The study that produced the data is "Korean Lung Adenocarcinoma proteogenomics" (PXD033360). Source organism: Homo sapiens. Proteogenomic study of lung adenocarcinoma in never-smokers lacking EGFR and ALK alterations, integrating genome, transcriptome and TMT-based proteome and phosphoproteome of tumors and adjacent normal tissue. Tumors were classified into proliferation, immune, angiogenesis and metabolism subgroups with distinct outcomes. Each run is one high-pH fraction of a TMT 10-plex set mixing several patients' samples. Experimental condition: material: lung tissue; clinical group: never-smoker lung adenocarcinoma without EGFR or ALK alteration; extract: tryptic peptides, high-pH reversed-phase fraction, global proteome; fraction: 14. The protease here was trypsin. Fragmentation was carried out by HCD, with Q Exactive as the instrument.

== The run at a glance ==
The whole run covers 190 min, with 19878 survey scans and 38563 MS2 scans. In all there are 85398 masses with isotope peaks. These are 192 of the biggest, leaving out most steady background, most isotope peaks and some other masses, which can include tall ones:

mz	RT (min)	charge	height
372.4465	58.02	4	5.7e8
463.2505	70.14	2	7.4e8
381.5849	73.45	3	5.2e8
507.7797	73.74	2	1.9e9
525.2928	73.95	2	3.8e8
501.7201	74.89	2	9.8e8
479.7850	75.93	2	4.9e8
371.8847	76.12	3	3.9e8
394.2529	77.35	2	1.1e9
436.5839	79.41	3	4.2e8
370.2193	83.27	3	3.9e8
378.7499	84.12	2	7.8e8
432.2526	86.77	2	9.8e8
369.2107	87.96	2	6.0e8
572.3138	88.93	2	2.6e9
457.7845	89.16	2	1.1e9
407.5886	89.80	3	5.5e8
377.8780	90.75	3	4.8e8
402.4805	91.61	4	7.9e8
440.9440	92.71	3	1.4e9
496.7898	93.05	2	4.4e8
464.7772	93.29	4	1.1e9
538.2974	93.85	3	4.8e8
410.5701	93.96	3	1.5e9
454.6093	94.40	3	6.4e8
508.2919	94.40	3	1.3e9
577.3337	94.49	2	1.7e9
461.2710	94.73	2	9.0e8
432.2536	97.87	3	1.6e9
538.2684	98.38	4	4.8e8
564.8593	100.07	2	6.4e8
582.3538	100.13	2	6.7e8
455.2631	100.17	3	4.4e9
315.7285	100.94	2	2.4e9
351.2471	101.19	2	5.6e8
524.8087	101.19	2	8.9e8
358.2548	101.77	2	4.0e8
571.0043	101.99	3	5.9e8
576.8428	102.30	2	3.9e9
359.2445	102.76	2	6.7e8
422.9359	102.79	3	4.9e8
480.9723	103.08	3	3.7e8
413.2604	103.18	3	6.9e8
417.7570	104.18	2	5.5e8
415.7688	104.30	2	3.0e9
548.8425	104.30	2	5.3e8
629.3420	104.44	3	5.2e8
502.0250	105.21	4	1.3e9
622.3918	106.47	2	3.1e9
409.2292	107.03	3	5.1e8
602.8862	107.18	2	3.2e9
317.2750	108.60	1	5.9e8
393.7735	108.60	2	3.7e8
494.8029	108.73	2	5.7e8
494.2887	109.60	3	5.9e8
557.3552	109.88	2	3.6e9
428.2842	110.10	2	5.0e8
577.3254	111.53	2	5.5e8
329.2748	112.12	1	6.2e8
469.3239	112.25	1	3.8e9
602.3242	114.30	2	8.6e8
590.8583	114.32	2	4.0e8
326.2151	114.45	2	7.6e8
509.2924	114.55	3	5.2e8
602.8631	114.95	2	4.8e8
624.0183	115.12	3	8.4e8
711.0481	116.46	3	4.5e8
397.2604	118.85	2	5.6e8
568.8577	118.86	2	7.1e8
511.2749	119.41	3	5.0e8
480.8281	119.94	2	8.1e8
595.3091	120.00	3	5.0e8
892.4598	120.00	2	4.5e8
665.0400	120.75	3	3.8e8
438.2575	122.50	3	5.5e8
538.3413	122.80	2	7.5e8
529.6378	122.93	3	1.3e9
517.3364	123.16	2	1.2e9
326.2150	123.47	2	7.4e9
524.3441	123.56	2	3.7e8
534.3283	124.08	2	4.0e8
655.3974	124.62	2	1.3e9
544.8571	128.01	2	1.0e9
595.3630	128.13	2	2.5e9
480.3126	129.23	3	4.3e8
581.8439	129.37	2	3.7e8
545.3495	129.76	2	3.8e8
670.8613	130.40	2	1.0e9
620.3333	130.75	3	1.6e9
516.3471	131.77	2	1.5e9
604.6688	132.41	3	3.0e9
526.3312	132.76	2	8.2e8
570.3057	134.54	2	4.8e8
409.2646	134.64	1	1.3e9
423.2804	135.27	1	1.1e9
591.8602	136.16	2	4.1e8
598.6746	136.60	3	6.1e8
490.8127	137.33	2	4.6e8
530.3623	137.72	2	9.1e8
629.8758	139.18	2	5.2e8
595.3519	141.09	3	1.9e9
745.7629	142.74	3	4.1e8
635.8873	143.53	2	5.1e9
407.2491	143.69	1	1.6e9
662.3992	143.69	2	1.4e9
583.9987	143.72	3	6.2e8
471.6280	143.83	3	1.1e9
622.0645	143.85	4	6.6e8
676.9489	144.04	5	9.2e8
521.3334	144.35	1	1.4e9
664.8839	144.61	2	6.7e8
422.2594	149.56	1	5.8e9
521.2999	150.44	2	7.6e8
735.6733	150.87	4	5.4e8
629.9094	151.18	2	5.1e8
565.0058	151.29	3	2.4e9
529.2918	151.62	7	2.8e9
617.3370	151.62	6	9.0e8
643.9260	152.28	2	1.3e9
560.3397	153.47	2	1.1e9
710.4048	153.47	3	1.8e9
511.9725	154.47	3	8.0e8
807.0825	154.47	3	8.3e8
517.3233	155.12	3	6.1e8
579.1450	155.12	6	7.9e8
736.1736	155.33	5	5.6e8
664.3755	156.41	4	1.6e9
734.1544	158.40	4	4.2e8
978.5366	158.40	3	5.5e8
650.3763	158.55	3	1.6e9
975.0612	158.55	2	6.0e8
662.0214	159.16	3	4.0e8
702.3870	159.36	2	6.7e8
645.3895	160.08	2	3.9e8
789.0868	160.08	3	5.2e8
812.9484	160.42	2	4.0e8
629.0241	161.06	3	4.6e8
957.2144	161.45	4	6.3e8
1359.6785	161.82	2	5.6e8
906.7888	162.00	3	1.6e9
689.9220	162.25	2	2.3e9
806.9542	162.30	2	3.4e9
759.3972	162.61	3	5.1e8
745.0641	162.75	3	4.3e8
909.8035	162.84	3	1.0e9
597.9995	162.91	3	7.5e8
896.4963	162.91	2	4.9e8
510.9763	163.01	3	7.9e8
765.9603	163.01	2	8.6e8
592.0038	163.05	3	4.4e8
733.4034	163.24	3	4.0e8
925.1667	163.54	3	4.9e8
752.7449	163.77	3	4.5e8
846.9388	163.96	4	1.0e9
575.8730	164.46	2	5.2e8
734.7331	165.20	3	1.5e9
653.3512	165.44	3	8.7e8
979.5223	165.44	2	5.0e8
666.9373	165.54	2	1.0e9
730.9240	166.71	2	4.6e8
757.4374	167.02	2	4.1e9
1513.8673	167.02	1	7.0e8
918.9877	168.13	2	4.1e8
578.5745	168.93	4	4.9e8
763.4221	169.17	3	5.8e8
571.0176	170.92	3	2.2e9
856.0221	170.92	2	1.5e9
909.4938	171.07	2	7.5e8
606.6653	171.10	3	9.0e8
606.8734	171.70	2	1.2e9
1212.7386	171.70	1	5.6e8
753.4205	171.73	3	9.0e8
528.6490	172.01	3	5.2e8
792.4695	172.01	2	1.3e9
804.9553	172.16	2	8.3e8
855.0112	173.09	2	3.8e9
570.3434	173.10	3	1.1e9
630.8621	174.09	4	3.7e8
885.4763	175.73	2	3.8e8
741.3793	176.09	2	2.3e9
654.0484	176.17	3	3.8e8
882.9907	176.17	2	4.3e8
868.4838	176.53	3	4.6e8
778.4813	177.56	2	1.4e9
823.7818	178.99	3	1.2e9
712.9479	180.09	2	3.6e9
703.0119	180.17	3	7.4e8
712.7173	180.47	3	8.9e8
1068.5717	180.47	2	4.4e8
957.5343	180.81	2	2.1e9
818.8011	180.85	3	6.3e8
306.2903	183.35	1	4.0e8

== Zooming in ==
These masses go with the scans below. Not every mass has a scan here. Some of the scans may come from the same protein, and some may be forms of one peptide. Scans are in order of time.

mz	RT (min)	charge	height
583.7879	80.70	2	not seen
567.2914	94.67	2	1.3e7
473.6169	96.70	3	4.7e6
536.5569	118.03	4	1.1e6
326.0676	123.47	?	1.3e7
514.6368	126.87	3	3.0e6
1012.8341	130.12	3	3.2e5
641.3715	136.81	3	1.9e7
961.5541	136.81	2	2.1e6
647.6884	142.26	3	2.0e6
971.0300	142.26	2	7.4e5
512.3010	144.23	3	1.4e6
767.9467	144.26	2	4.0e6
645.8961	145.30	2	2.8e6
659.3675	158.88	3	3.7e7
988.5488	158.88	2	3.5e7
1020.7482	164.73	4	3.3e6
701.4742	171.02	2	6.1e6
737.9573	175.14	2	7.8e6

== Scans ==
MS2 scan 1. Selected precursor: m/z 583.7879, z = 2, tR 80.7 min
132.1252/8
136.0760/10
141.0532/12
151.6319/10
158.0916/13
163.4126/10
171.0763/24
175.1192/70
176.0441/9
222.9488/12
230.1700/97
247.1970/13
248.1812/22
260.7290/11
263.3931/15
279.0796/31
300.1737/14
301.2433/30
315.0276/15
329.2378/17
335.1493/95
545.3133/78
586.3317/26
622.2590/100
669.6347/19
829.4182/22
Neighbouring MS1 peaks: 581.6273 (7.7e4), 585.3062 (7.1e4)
Possible sequences: {"[TMT6plex]-VTDGTEC[Carbamidomethyl]R": 0.55}
Annotated peaks:
132.1252/8 ?
136.0760/10 ?
141.0532/12 ?
151.6319/10 ?
158.0916/13 y1-NH3
163.4126/10 ?
171.0763/24 ?
175.1192/70 y1
176.0441/9 ?
222.9488/12 ?
230.1700/97 cleaved tag
247.1970/13 ?
248.1812/22 ?
260.7290/11 ?
263.3931/15 ?
279.0796/31 ?
300.1737/14 ?
301.2433/30 a1
315.0276/15 ?
329.2378/17 b1
335.1493/95 y2
545.3133/78 b3
586.3317/26 ?
622.2590/100 y5
669.6347/19 ?
829.4182/22 ?

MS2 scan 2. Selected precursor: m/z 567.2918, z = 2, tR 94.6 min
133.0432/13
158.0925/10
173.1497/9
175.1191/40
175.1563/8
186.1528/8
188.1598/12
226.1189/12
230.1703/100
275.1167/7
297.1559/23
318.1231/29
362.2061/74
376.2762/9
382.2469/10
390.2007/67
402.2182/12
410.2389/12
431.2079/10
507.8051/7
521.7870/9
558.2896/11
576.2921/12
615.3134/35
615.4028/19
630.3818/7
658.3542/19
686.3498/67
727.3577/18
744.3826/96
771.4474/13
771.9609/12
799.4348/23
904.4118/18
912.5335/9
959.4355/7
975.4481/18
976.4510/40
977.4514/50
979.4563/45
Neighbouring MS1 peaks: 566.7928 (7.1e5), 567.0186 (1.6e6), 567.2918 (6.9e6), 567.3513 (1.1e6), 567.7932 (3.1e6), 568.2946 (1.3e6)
Possible sequences: {"[TMT6plex]-C[Carbamidomethyl]PAGALC[Carbamidomethyl]R": 0.99}
Annotated peaks:
133.0432/13 immonium C(cam)
158.0925/10 y1-NH3
173.1497/9 ?
175.1191/40 y1
175.1563/8 ?
186.1528/8 ?
188.1598/12 ?
226.1189/12 internal PAG
230.1703/100 cleaved tag
275.1167/7 ?
297.1559/23 internal PAGA
318.1231/29 y2-NH3
362.2061/74 a1
376.2762/9 ?
382.2469/10 ?
390.2007/67 b1
402.2182/12 ?
410.2389/12 internal PAGAL
431.2079/10 y3-NH3
507.8051/7 ?
521.7870/9 ?
558.2896/11 b3
576.2921/12 y5
615.3134/35 b4
615.4028/19 ?
630.3818/7 ?
658.3542/19 a5
686.3498/67 b5
727.3577/18 y7-NH3
744.3826/96 y7
771.4474/13 ?
771.9609/12 ?
799.4348/23 b6
904.4118/18 ?
912.5335/9 ?
959.4355/7 ?
975.4481/18 ?
976.4510/40 ?
977.4514/50 ?
979.4563/45 ?

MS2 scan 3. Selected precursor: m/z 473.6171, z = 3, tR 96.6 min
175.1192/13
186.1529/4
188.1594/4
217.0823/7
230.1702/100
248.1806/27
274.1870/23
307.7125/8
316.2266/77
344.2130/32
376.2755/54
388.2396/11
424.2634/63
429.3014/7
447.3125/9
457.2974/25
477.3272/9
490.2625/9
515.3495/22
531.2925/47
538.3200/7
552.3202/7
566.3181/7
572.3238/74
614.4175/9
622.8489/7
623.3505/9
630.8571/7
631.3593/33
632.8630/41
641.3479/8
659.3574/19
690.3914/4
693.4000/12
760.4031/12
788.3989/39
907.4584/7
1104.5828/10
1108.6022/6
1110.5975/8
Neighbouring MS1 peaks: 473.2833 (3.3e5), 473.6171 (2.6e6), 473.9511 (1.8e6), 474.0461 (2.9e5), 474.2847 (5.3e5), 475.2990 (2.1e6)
Possible sequences: {"[TMT6plex]-NIDSEVRK[TMT6plex]": 0.99}
Annotated peaks:
175.1192/13 ?
186.1529/4 ?
188.1594/4 ?
217.0823/7 internal SE
230.1702/100 cleaved tag
248.1806/27 ?
274.1870/23 ?
307.7125/8 y3-NH3²⁺
316.2266/77 y3²⁺
344.2130/32 b1
376.2755/54 y1
388.2396/11 ?
424.2634/63 y5²⁺
429.3014/7 a2
447.3125/9 ?
457.2974/25 b2
477.3272/9 ?
490.2625/9 ?
515.3495/22 y2-NH3
531.2925/47 ?
538.3200/7 y7²⁺
552.3202/7 ?
566.3181/7 ?
572.3238/74 b3
614.4175/9 y3-NH3
622.8489/7 ?
623.3505/9 ?
630.8571/7 ?
631.3593/33 a4
632.8630/41 ?
641.3479/8 b4-H2O
659.3574/19 b4
690.3914/4 ?
693.4000/12 ?
760.4031/12 a5
788.3989/39 b5
907.4584/7 ?
1104.5828/10 ?
1108.6022/6 ?
1110.5975/8 ?

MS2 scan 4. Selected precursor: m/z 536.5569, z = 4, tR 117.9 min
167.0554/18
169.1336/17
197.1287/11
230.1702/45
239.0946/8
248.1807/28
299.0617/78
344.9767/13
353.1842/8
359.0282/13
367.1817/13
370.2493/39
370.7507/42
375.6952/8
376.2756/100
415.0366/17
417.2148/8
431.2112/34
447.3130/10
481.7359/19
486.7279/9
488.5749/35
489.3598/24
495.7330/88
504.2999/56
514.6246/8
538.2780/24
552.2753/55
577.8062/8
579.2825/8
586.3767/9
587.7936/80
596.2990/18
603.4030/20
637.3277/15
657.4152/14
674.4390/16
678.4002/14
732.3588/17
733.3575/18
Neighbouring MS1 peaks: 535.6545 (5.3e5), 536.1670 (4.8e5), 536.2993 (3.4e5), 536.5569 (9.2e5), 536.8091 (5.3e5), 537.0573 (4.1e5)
Possible sequences: {"[TMT6plex]-NHDHQEIAVPVANLK[TMT6plex]": 0.99}
Annotated peaks:
167.0554/18 ?
169.1336/17 internal VP-CO
197.1287/11 internal VP
230.1702/45 cleaved tag
239.0946/8 ?
248.1807/28 ?
299.0617/78 ?
344.9767/13 ?
353.1842/8 ?
359.0282/13 ?
367.1817/13 b4²⁺
370.2493/39 ?
370.7507/42 ?
375.6952/8 ?
376.2756/100 y1
415.0366/17 ?
417.2148/8 ?
431.2112/34 b5²⁺
447.3130/10 ?
481.7359/19 ?
486.7279/9 b6-H2O²⁺
488.5749/35 ?
489.3598/24 y2
495.7330/88 b6²⁺
504.2999/56 ?
514.6246/8 ?
538.2780/24 ?
552.2753/55 b7²⁺
577.8062/8 ?
579.2825/8 ?
586.3767/9 y3-NH3
587.7936/80 b8²⁺
596.2990/18 b3
603.4030/20 y3
637.3277/15 b9²⁺
657.4152/14 y4-NH3
674.4390/16 y4
678.4002/14 ?
732.3588/17 ?
733.3575/18 b4

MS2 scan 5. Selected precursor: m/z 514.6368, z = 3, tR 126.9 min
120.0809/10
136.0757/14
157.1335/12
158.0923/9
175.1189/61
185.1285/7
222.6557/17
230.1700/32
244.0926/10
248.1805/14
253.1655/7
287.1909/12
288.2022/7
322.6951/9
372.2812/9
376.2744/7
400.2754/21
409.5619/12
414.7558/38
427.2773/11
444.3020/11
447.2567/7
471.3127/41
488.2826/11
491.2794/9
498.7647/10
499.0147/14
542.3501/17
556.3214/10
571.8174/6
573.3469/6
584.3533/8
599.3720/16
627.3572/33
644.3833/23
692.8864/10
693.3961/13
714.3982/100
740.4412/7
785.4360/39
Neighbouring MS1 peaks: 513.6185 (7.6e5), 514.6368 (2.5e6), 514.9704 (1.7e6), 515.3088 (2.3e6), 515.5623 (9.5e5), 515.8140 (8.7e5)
Possible sequences: {"[TMT6plex]-GLAAGDAIAEIRR": 0.99}
Annotated peaks:
120.0809/10 ?
136.0757/14 ?
157.1335/12 internal LA-CO
158.0923/9 y1-NH3
175.1189/61 y1
185.1285/7 internal LA
222.6557/17 y3²⁺
230.1700/32 cleaved tag
244.0926/10 internal AGD
248.1805/14 ?
253.1655/7 ?
287.1909/12 b1
288.2022/7 ?
322.6951/9 y5²⁺
372.2812/9 a2
376.2744/7 ?
400.2754/21 b2
409.5619/12 ?
414.7558/38 y7²⁺
427.2773/11 y3-NH3
444.3020/11 y3
447.2567/7 ?
471.3127/41 b3
488.2826/11 ?
491.2794/9 ?
498.7647/10 ?
499.0147/14 ?
542.3501/17 b4
556.3214/10 y4-NH3
571.8174/6 y11²⁺
573.3469/6 y4
584.3533/8 ?
599.3720/16 b5
627.3572/33 y5-NH3
644.3833/23 y5
692.8864/10 ?
693.3961/13 ?
714.3982/100 b6
740.4412/7 y6-NH3
785.4360/39 b7

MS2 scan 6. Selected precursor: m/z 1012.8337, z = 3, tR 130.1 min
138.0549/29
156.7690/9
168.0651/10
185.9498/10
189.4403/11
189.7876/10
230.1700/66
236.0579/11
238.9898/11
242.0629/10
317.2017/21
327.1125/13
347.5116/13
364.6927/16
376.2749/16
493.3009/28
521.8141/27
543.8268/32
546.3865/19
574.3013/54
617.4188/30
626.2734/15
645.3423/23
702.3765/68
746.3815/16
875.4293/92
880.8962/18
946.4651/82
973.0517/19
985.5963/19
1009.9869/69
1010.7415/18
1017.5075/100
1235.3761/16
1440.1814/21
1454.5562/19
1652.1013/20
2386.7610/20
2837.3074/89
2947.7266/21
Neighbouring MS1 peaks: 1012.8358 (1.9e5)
Possible sequences: {"[TMT6plex]-SQEATEAAPSC[Carbamidomethyl]VGDMADTPRDAGLK[TMT6plex] with an M+1 precursor": 0.99}
Annotated peaks:
138.0549/29 ?
156.7690/9 ?
168.0651/10 ?
185.9498/10 ?
189.4403/11 ?
189.7876/10 ?
230.1700/66 cleaved tag
236.0579/11 ?
238.9898/11 ?
242.0629/10 ?
317.2017/21 b1
327.1125/13 ?
347.5116/13 ?
364.6927/16 ?
376.2749/16 y1
493.3009/28 y7²⁺
521.8141/27 ?
543.8268/32 y8²⁺
546.3865/19 y3
574.3013/54 b3
617.4188/30 y4
626.2734/15 ?
645.3423/23 b4
702.3765/68 y11²⁺
746.3815/16 b5
875.4293/92 b6
880.8962/18 ?
946.4651/82 b7
973.0517/19 ?
985.5963/19 y7
1009.9869/69 y17²⁺
1010.7415/18 ?
1017.5075/100 b8
1235.3761/16 ?
1440.1814/21 ?
1454.5562/19 ?
1652.1013/20 ?
2386.7610/20 ?
2837.3074/89 ?
2947.7266/21 ?

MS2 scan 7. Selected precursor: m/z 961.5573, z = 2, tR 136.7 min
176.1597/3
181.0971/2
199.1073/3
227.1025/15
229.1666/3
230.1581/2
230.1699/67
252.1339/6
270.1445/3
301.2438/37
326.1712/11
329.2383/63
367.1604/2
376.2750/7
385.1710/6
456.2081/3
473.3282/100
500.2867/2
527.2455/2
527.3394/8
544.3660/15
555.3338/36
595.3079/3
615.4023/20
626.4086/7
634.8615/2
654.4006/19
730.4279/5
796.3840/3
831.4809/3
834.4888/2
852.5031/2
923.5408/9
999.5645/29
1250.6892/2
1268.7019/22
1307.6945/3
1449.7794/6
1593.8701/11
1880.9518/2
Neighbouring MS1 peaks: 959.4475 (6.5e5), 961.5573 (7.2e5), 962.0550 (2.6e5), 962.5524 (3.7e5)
Possible sequences: {"[TMT6plex]-VPEVPTAPATDAAPK[TMT6plex]": 0.99}
Annotated peaks:
176.1597/3 ?
181.0971/2 internal PT-H2O
199.1073/3 internal PT
227.1025/15 internal PE
229.1666/3 ?
230.1581/2 ?
230.1699/67 cleaved tag
252.1339/6 internal PTA-H2O
270.1445/3 internal PTA
301.2438/37 a1
326.1712/11 internal PEV
329.2383/63 b1
367.1604/2 ?
376.2750/7 y1
385.1710/6 internal PATD
456.2081/3 internal PATDA
473.3282/100 y2
500.2867/2 y8²⁺
527.2455/2 internal PATDAA
527.3394/8 a3
544.3660/15 y3
555.3338/36 b3
595.3079/3 internal PEVPTA
615.4023/20 y4
626.4086/7 a4
634.8615/2 y11²⁺
654.4006/19 b4
730.4279/5 y5
796.3840/3 ?
831.4809/3 y6
834.4888/2 b6-H2O
852.5031/2 b6
923.5408/9 b7
999.5645/29 y8
1250.6892/2 y11-H2O
1268.7019/22 y11
1307.6945/3 b11
1449.7794/6 b13
1593.8701/11 y14
1880.9518/2 ?

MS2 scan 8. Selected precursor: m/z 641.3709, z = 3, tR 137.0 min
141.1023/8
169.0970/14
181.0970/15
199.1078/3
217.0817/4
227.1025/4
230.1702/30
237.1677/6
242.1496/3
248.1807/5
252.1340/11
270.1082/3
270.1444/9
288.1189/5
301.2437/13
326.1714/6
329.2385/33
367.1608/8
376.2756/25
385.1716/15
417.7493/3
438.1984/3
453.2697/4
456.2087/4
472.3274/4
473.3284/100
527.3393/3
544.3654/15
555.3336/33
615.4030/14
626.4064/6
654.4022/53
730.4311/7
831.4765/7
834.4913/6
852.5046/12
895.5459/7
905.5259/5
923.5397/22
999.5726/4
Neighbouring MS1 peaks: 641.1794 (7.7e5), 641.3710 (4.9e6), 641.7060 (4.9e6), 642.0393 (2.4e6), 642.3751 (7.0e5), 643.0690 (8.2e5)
The same neutral mass as scan 7, in a different charge state and at about the same time. Recurring here: that scan's b7, y1, y2, y3, y4, y5, y6 and y8.
Possible sequences: {"[TMT6plex]-VPEVPTAPATDAAPK[TMT6plex]": 0.99}
Annotated peaks:
141.1023/8 internal AP-CO
169.0970/14 internal AP
181.0970/15 internal PT-H2O
199.1078/3 internal PT
217.0817/4 internal TD
227.1025/4 internal PE
230.1702/30 cleaved tag
237.1677/6 y2²⁺
242.1496/3 ?
248.1807/5 ?
252.1340/11 internal PTA-H2O
270.1082/3 internal ATD-H2O
270.1444/9 internal PTA
288.1189/5 internal ATD
301.2437/13 a1
326.1714/6 internal PEV
329.2385/33 b1
367.1608/8 ?
376.2756/25 y1
385.1716/15 internal PATD
417.7493/3 ?
438.1984/3 ?
453.2697/4 ?
456.2087/4 internal PATDA
472.3274/4 ?
473.3284/100 y2
527.3393/3 a3
544.3654/15 y3
555.3336/33 b3
615.4030/14 y4
626.4064/6 a4
654.4022/53 b4
730.4311/7 y5
831.4765/7 y6
834.4913/6 b6-H2O
852.5046/12 b6
895.5459/7 a7
905.5259/5 b7-H2O
923.5397/22 b7
999.5726/4 y8

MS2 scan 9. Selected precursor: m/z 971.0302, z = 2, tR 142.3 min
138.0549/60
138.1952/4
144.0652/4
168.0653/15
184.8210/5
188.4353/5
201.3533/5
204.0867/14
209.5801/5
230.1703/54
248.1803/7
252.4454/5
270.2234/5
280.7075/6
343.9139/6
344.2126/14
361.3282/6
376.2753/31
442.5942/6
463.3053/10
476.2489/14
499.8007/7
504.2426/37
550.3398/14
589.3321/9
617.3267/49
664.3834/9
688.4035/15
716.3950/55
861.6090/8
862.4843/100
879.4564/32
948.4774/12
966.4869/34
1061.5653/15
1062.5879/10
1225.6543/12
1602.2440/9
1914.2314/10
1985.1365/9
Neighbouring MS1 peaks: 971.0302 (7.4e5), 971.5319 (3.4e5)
Possible sequences: {"[TMT6plex]-NC[Carbamidomethyl]LVYSIPTNSSK[TMT6plex]": 0.99}
Annotated peaks:
138.0549/60 ?
138.1952/4 ?
144.0652/4 ?
168.0653/15 ?
184.8210/5 ?
188.4353/5 ?
201.3533/5 ?
204.0867/14 ?
209.5801/5 ?
230.1703/54 cleaved tag
248.1803/7 ?
252.4454/5 ?
270.2234/5 ?
280.7075/6 ?
343.9139/6 ?
344.2126/14 b1
361.3282/6 ?
376.2753/31 y1
442.5942/6 ?
463.3053/10 y2
476.2489/14 a2
499.8007/7 ?
504.2426/37 b2
550.3398/14 y3
589.3321/9 a3
617.3267/49 b3
664.3834/9 y4
688.4035/15 a4
716.3950/55 b4
861.6090/8 ?
862.4843/100 y6
879.4564/32 b5
948.4774/12 b6-H2O
966.4869/34 b6
1061.5653/15 b7-H2O
1062.5879/10 y8
1225.6543/12 y9
1602.2440/9 ?
1914.2314/10 ?
1985.1365/9 ?

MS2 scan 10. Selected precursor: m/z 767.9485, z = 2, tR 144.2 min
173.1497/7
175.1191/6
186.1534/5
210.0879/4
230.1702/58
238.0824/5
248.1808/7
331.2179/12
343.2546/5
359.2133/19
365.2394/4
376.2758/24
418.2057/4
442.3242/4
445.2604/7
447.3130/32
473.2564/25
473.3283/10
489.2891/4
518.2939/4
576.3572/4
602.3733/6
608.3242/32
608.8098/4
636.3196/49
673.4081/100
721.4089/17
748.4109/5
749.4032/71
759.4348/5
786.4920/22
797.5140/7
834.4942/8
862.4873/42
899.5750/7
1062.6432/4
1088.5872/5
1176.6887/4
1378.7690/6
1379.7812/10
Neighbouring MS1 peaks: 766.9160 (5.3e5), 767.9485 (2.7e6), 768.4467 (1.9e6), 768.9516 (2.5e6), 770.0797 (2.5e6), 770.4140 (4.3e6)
Possible sequences: {"[TMT6plex]-ENYLLPEAK[TMT6plex]": 0.99}
Annotated peaks:
173.1497/7 ?
175.1191/6 ?
186.1534/5 ?
210.0879/4 ?
230.1702/58 cleaved tag
238.0824/5 ?
248.1808/7 ?
331.2179/12 a1
343.2546/5 ?
359.2133/19 b1
365.2394/4 ?
376.2758/24 y1
418.2057/4 ?
442.3242/4 ?
445.2604/7 a2
447.3130/32 y2
473.2564/25 b2
473.3283/10 ?
489.2891/4 ?
518.2939/4 ?
576.3572/4 y3
602.3733/6 ?
608.3242/32 a3
608.8098/4 ?
636.3196/49 b3
673.4081/100 y4
721.4089/17 a4
748.4109/5 ?
749.4032/71 b4
759.4348/5 p-NH3²⁺
786.4920/22 y5
797.5140/7 ?
834.4942/8 a5
862.4873/42 b5
899.5750/7 y6
1062.6432/4 y7
1088.5872/5 b7
1176.6887/4 y8
1378.7690/6 ?
1379.7812/10 ?

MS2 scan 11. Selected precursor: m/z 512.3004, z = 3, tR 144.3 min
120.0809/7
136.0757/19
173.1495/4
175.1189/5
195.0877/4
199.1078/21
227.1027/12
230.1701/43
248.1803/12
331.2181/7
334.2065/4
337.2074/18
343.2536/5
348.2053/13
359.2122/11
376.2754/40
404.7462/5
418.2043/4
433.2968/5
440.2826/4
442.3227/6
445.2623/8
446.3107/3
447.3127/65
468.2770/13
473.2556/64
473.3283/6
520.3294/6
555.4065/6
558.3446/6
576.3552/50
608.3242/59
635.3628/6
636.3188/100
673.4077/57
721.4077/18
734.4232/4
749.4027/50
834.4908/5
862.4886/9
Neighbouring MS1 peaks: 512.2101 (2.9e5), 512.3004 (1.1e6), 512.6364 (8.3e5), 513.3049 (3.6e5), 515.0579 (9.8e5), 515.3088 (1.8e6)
Same neutral mass as scan 10, in a different charge state and at about the same time. The peaks in common include scan 10's b2, b3, b4, b5, y1, y2, y3 and y4.
Possible sequences: {"[TMT6plex]-ENYLLPEAK[TMT6plex]": 0.99}
Annotated peaks:
120.0809/7 ?
136.0757/19 immonium Y
173.1495/4 ?
175.1189/5 ?
195.0877/4 ?
199.1078/21 internal PE-CO
227.1027/12 internal PE
230.1701/43 cleaved tag
248.1803/12 ?
331.2181/7 a1
334.2065/4 ?
337.2074/18 y4²⁺
343.2536/5 ?
348.2053/13 ?
359.2122/11 b1
376.2754/40 y1
404.7462/5 ?
418.2043/4 ?
433.2968/5 ?
440.2826/4 ?
442.3227/6 ?
445.2623/8 a2
446.3107/3 ?
447.3127/65 y2
468.2770/13 ?
473.2556/64 b2
473.3283/6 ?
520.3294/6 ?
555.4065/6 ?
558.3446/6 y3-H2O
576.3552/50 y3
608.3242/59 a3
635.3628/6 ?
636.3188/100 b3
673.4077/57 y4
721.4077/18 a4
734.4232/4 ?
749.4027/50 b4
834.4908/5 a5
862.4886/9 b5

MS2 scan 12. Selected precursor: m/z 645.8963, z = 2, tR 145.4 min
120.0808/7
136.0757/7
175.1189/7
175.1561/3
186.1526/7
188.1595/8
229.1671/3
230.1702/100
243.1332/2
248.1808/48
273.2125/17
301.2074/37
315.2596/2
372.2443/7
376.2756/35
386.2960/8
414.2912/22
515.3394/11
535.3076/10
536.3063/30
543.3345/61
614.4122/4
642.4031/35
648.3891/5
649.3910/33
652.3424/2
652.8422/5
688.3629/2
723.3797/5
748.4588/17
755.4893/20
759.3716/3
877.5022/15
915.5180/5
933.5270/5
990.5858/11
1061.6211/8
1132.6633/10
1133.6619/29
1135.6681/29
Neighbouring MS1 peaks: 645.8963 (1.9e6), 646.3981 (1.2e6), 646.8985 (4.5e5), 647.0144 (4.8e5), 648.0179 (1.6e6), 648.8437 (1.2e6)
Possible sequences: {"[TMT6plex]-ALEVLC[Carbamidomethyl]K[TMT6plex]": 0.99}
Annotated peaks:
120.0808/7 ?
136.0757/7 ?
175.1189/7 ?
175.1561/3 ?
186.1526/7 ?
188.1595/8 ?
229.1671/3 ?
230.1702/100 cleaved tag
243.1332/2 internal LE
248.1808/48 ?
273.2125/17 a1
301.2074/37 b1
315.2596/2 ?
372.2443/7 ?
376.2756/35 y1
386.2960/8 a2
414.2912/22 b2
515.3394/11 a3
535.3076/10 ?
536.3063/30 y2
543.3345/61 b3
614.4122/4 a4
642.4031/35 b4
648.3891/5 ?
649.3910/33 y3
652.3424/2 ?
652.8422/5 ?
688.3629/2 ?
723.3797/5 ?
748.4588/17 y4
755.4893/20 b5
759.3716/3 ?
877.5022/15 y5
915.5180/5 b6
933.5270/5 ?
990.5858/11 y6
1061.6211/8 ?
1132.6633/10 ?
1133.6619/29 ?
1135.6681/29 ?

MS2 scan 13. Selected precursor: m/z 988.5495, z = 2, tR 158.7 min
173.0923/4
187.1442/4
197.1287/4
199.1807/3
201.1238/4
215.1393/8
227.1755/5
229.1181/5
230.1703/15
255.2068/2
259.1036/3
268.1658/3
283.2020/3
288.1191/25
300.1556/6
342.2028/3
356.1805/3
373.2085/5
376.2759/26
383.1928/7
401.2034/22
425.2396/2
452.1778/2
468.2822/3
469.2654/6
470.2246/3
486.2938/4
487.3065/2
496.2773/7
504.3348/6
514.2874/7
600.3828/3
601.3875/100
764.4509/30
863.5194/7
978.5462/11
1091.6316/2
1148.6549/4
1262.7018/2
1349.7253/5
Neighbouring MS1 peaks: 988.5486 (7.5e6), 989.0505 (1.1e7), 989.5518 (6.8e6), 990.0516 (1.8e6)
Possible sequences: {"ITADLLSNGIDVYPQK[TMT6plex]": 0.99}
Annotated peaks:
173.0923/4 internal TA
187.1442/4 a2
197.1287/4 b2-H2O
199.1807/3 internal LL-CO
201.1238/4 internal LS
215.1393/8 b2
227.1755/5 internal LL
229.1181/5 internal DL
230.1703/15 cleaved tag
255.2068/2 ?
259.1036/3 internal SNG
268.1658/3 b3-H2O
283.2020/3 ?
288.1191/25 internal TAD
300.1556/6 internal ADL
342.2028/3 internal DLL
356.1805/3 ?
373.2085/5 a4
376.2759/26 y1
383.1928/7 b4-H2O
401.2034/22 b4
425.2396/2 ?
452.1778/2 ?
468.2822/3 ?
469.2654/6 ?
470.2246/3 ?
486.2938/4 a5
487.3065/2 y2-NH3
496.2773/7 b5-H2O
504.3348/6 y2
514.2874/7 b5
600.3828/3 ?
601.3875/100 y3
764.4509/30 y4
863.5194/7 y5
978.5462/11 y6
1091.6316/2 y7
1148.6549/4 y8
1262.7018/2 y9
1349.7253/5 y10

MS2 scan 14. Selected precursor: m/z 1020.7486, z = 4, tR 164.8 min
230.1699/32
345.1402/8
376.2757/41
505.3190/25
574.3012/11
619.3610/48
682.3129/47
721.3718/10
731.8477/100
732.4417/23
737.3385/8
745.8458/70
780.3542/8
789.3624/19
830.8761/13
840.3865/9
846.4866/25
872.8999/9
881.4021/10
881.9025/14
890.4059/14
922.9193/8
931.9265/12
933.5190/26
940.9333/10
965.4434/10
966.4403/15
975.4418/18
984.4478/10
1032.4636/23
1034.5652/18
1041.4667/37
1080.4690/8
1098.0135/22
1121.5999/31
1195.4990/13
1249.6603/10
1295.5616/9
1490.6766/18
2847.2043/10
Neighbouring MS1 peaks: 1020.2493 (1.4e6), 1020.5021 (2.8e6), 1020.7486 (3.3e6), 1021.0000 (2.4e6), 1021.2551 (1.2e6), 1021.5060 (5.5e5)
Possible sequences: {"[TMT6plex]-EGSAFEDDDM[Oxidation]LVSTTTSNLLLESEQSTSNLNEK[TMT6plex] with an M+1 precursor": 0.85}
Annotated peaks:
230.1699/32 cleaved tag
345.1402/8 internal SEQ
376.2757/41 y1
505.3190/25 y2
574.3012/11 b4
619.3610/48 y3
682.3129/47 ?
721.3718/10 b5
731.8477/100 ?
732.4417/23 y4
737.3385/8 ?
745.8458/70 ?
780.3542/8 ?
789.3624/19 ?
830.8761/13 ?
840.3865/9 ?
846.4866/25 y5
872.8999/9 ?
881.4021/10 ?
881.9025/14 ?
890.4059/14 ?
922.9193/8 ?
931.9265/12 ?
933.5190/26 y6
940.9333/10 ?
965.4434/10 b7
966.4403/15 b7 iso1
975.4418/18 ?
984.4478/10 ?
1032.4636/23 ?
1034.5652/18 y7
1041.4667/37 ?
1080.4690/8 b8
1098.0135/22 ?
1121.5999/31 y8
1195.4990/13 b9
1249.6603/10 y9
1295.5616/9 ?
1490.6766/18 b12-CH4SO
2847.2043/10 ?

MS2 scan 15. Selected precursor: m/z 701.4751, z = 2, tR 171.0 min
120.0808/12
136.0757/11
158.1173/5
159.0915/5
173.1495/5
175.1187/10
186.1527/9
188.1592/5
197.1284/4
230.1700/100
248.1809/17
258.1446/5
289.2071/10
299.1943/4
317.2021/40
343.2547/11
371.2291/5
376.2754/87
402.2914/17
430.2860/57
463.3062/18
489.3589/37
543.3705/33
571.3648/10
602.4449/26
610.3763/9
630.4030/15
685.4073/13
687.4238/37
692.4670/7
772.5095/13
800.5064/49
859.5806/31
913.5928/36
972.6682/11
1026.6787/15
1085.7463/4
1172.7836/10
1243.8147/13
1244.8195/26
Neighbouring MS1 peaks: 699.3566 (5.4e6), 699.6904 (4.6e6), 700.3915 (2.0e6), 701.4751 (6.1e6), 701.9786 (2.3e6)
Possible sequences: {"[TMT6plex]-SLLSGLLIK[TMT6plex]": 0.99}
Annotated peaks:
120.0808/12 ?
136.0757/11 ?
158.1173/5 ?
159.0915/5 ?
173.1495/5 ?
175.1187/10 ?
186.1527/9 ?
188.1592/5 ?
197.1284/4 ?
230.1700/100 cleaved tag
248.1809/17 ?
258.1446/5 internal LSG
289.2071/10 a1
299.1943/4 ?
317.2021/40 b1
343.2547/11 ?
371.2291/5 internal LLSG
376.2754/87 y1
402.2914/17 a2
430.2860/57 b2
463.3062/18 ?
489.3589/37 y2
543.3705/33 b3
571.3648/10 ?
602.4449/26 y3
610.3763/9 ?
630.4030/15 b4
685.4073/13 ?
687.4238/37 b5
692.4670/7 p-H2O²⁺
772.5095/13 a6
800.5064/49 b6
859.5806/31 y6
913.5928/36 b7
972.6682/11 y7
1026.6787/15 b8
1085.7463/4 y8
1172.7836/10 ?
1243.8147/13 ?
1244.8195/26 ?

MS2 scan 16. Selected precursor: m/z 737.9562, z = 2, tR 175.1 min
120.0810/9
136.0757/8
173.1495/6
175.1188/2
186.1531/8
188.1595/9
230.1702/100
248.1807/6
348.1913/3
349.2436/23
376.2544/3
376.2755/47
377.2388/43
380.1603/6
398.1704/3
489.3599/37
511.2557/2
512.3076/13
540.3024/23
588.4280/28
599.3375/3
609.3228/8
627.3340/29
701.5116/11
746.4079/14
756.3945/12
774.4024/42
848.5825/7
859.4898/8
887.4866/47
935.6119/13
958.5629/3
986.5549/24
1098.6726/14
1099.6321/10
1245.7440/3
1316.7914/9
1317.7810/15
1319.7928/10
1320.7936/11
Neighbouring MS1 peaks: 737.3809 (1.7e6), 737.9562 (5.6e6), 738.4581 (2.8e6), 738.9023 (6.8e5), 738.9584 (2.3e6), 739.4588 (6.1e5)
Possible sequences: {"[TMT6plex]-FYSFLVLK[TMT6plex]": 0.99}
Annotated peaks:
120.0810/9 immonium F
136.0757/8 immonium Y
173.1495/6 ?
175.1188/2 ?
186.1531/8 ?
188.1595/9 ?
230.1702/100 cleaved tag
248.1807/6 ?
348.1913/3 internal SFL
349.2436/23 a1
376.2544/3 ?
376.2755/47 y1
377.2388/43 b1
380.1603/6 internal YSF-H2O
398.1704/3 internal YSF
489.3599/37 y2
511.2557/2 internal YSFL
512.3076/13 a2
540.3024/23 b2
588.4280/28 y3
599.3375/3 a3
609.3228/8 b3-H2O
627.3340/29 b3
701.5116/11 y4
746.4079/14 a4
756.3945/12 b4-H2O
774.4024/42 b4
848.5825/7 y5
859.4898/8 a5
887.4866/47 b5
935.6119/13 y6
958.5629/3 a6
986.5549/24 b6
1098.6726/14 y7
1099.6321/10 b7
1245.7440/3 ?
1316.7914/9 ?
1317.7810/15 ?
1319.7928/10 ?
1320.7936/11 ?

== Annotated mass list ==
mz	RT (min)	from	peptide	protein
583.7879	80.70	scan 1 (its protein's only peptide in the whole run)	[TMT6plex]-VTDGTEC[Carbamidomethyl]R (uncertain)	ADAMTS5, if the peptide is right (rests on one peptide)
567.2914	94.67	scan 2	[TMT6plex]-C[Carbamidomethyl]PAGALC[Carbamidomethyl]R	FOLR2
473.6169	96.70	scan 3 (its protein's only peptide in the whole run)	[TMT6plex]-NIDSEVRK[TMT6plex]	GIMAP8 (rests on one peptide)
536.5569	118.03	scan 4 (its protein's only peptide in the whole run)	[TMT6plex]-NHDHQEIAVPVANLK[TMT6plex]	NPM3 (rests on one peptide)
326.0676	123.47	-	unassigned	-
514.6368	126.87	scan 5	[TMT6plex]-GLAAGDAIAEIRR	DUSP23
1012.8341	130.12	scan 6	[TMT6plex]-SQEATEAAPSC[Carbamidomethyl]VGDMADTPRDAGLK[TMT6plex] with an M+1 precursor	SEPTIN9
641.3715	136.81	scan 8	[TMT6plex]-VPEVPTAPATDAAPK[TMT6plex]	SEPTIN9
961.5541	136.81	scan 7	[TMT6plex]-VPEVPTAPATDAAPK[TMT6plex]	SEPTIN9
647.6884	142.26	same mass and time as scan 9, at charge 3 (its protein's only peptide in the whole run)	[TMT6plex]-NC[Carbamidomethyl]LVYSIPTNSSK[TMT6plex]	ZW10 (rests on one peptide)
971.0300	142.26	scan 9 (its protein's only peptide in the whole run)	[TMT6plex]-NC[Carbamidomethyl]LVYSIPTNSSK[TMT6plex]	ZW10 (rests on one peptide)
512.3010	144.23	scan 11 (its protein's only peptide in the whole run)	[TMT6plex]-ENYLLPEAK[TMT6plex]	CFHR5 (rests on one peptide)
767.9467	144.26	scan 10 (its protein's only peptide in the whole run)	[TMT6plex]-ENYLLPEAK[TMT6plex]	CFHR5 (rests on one peptide)
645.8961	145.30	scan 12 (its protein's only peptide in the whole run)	[TMT6plex]-ALEVLC[Carbamidomethyl]K[TMT6plex]	GDF10 (rests on one peptide)
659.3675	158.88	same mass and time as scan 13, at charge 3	ITADLLSNGIDVYPQK[TMT6plex]	SEPTIN9
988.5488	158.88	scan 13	ITADLLSNGIDVYPQK[TMT6plex]	SEPTIN9
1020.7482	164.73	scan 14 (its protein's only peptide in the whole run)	[TMT6plex]-EGSAFEDDDM[Oxidation]LVSTTTSNLLLESEQSTSNLNEK[TMT6plex] with an M+1 precursor	RAD21 (rests on one peptide)
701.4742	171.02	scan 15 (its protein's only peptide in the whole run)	[TMT6plex]-SLLSGLLIK[TMT6plex]	AKT3 (rests on one peptide)
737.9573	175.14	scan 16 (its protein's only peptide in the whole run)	[TMT6plex]-FYSFLVLK[TMT6plex]	RAD21 (or a close relative) (rests on one peptide)

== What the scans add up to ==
- Scans 6, 7, 8 and 13: 3 peptides of Septin-9 (SEPTIN9, Q9UHD8). These scans cover residues 172-186, 238-262 and 461-476 of its 586 residues.
- Scans 14 and 16: 2 peptides of Double-strand-break repair protein rad21 homolog (RAD21, O60216). These scans cover residues 173-205 and 597-604 of its 631 residues. 1 of the peptides could also come from a close relative.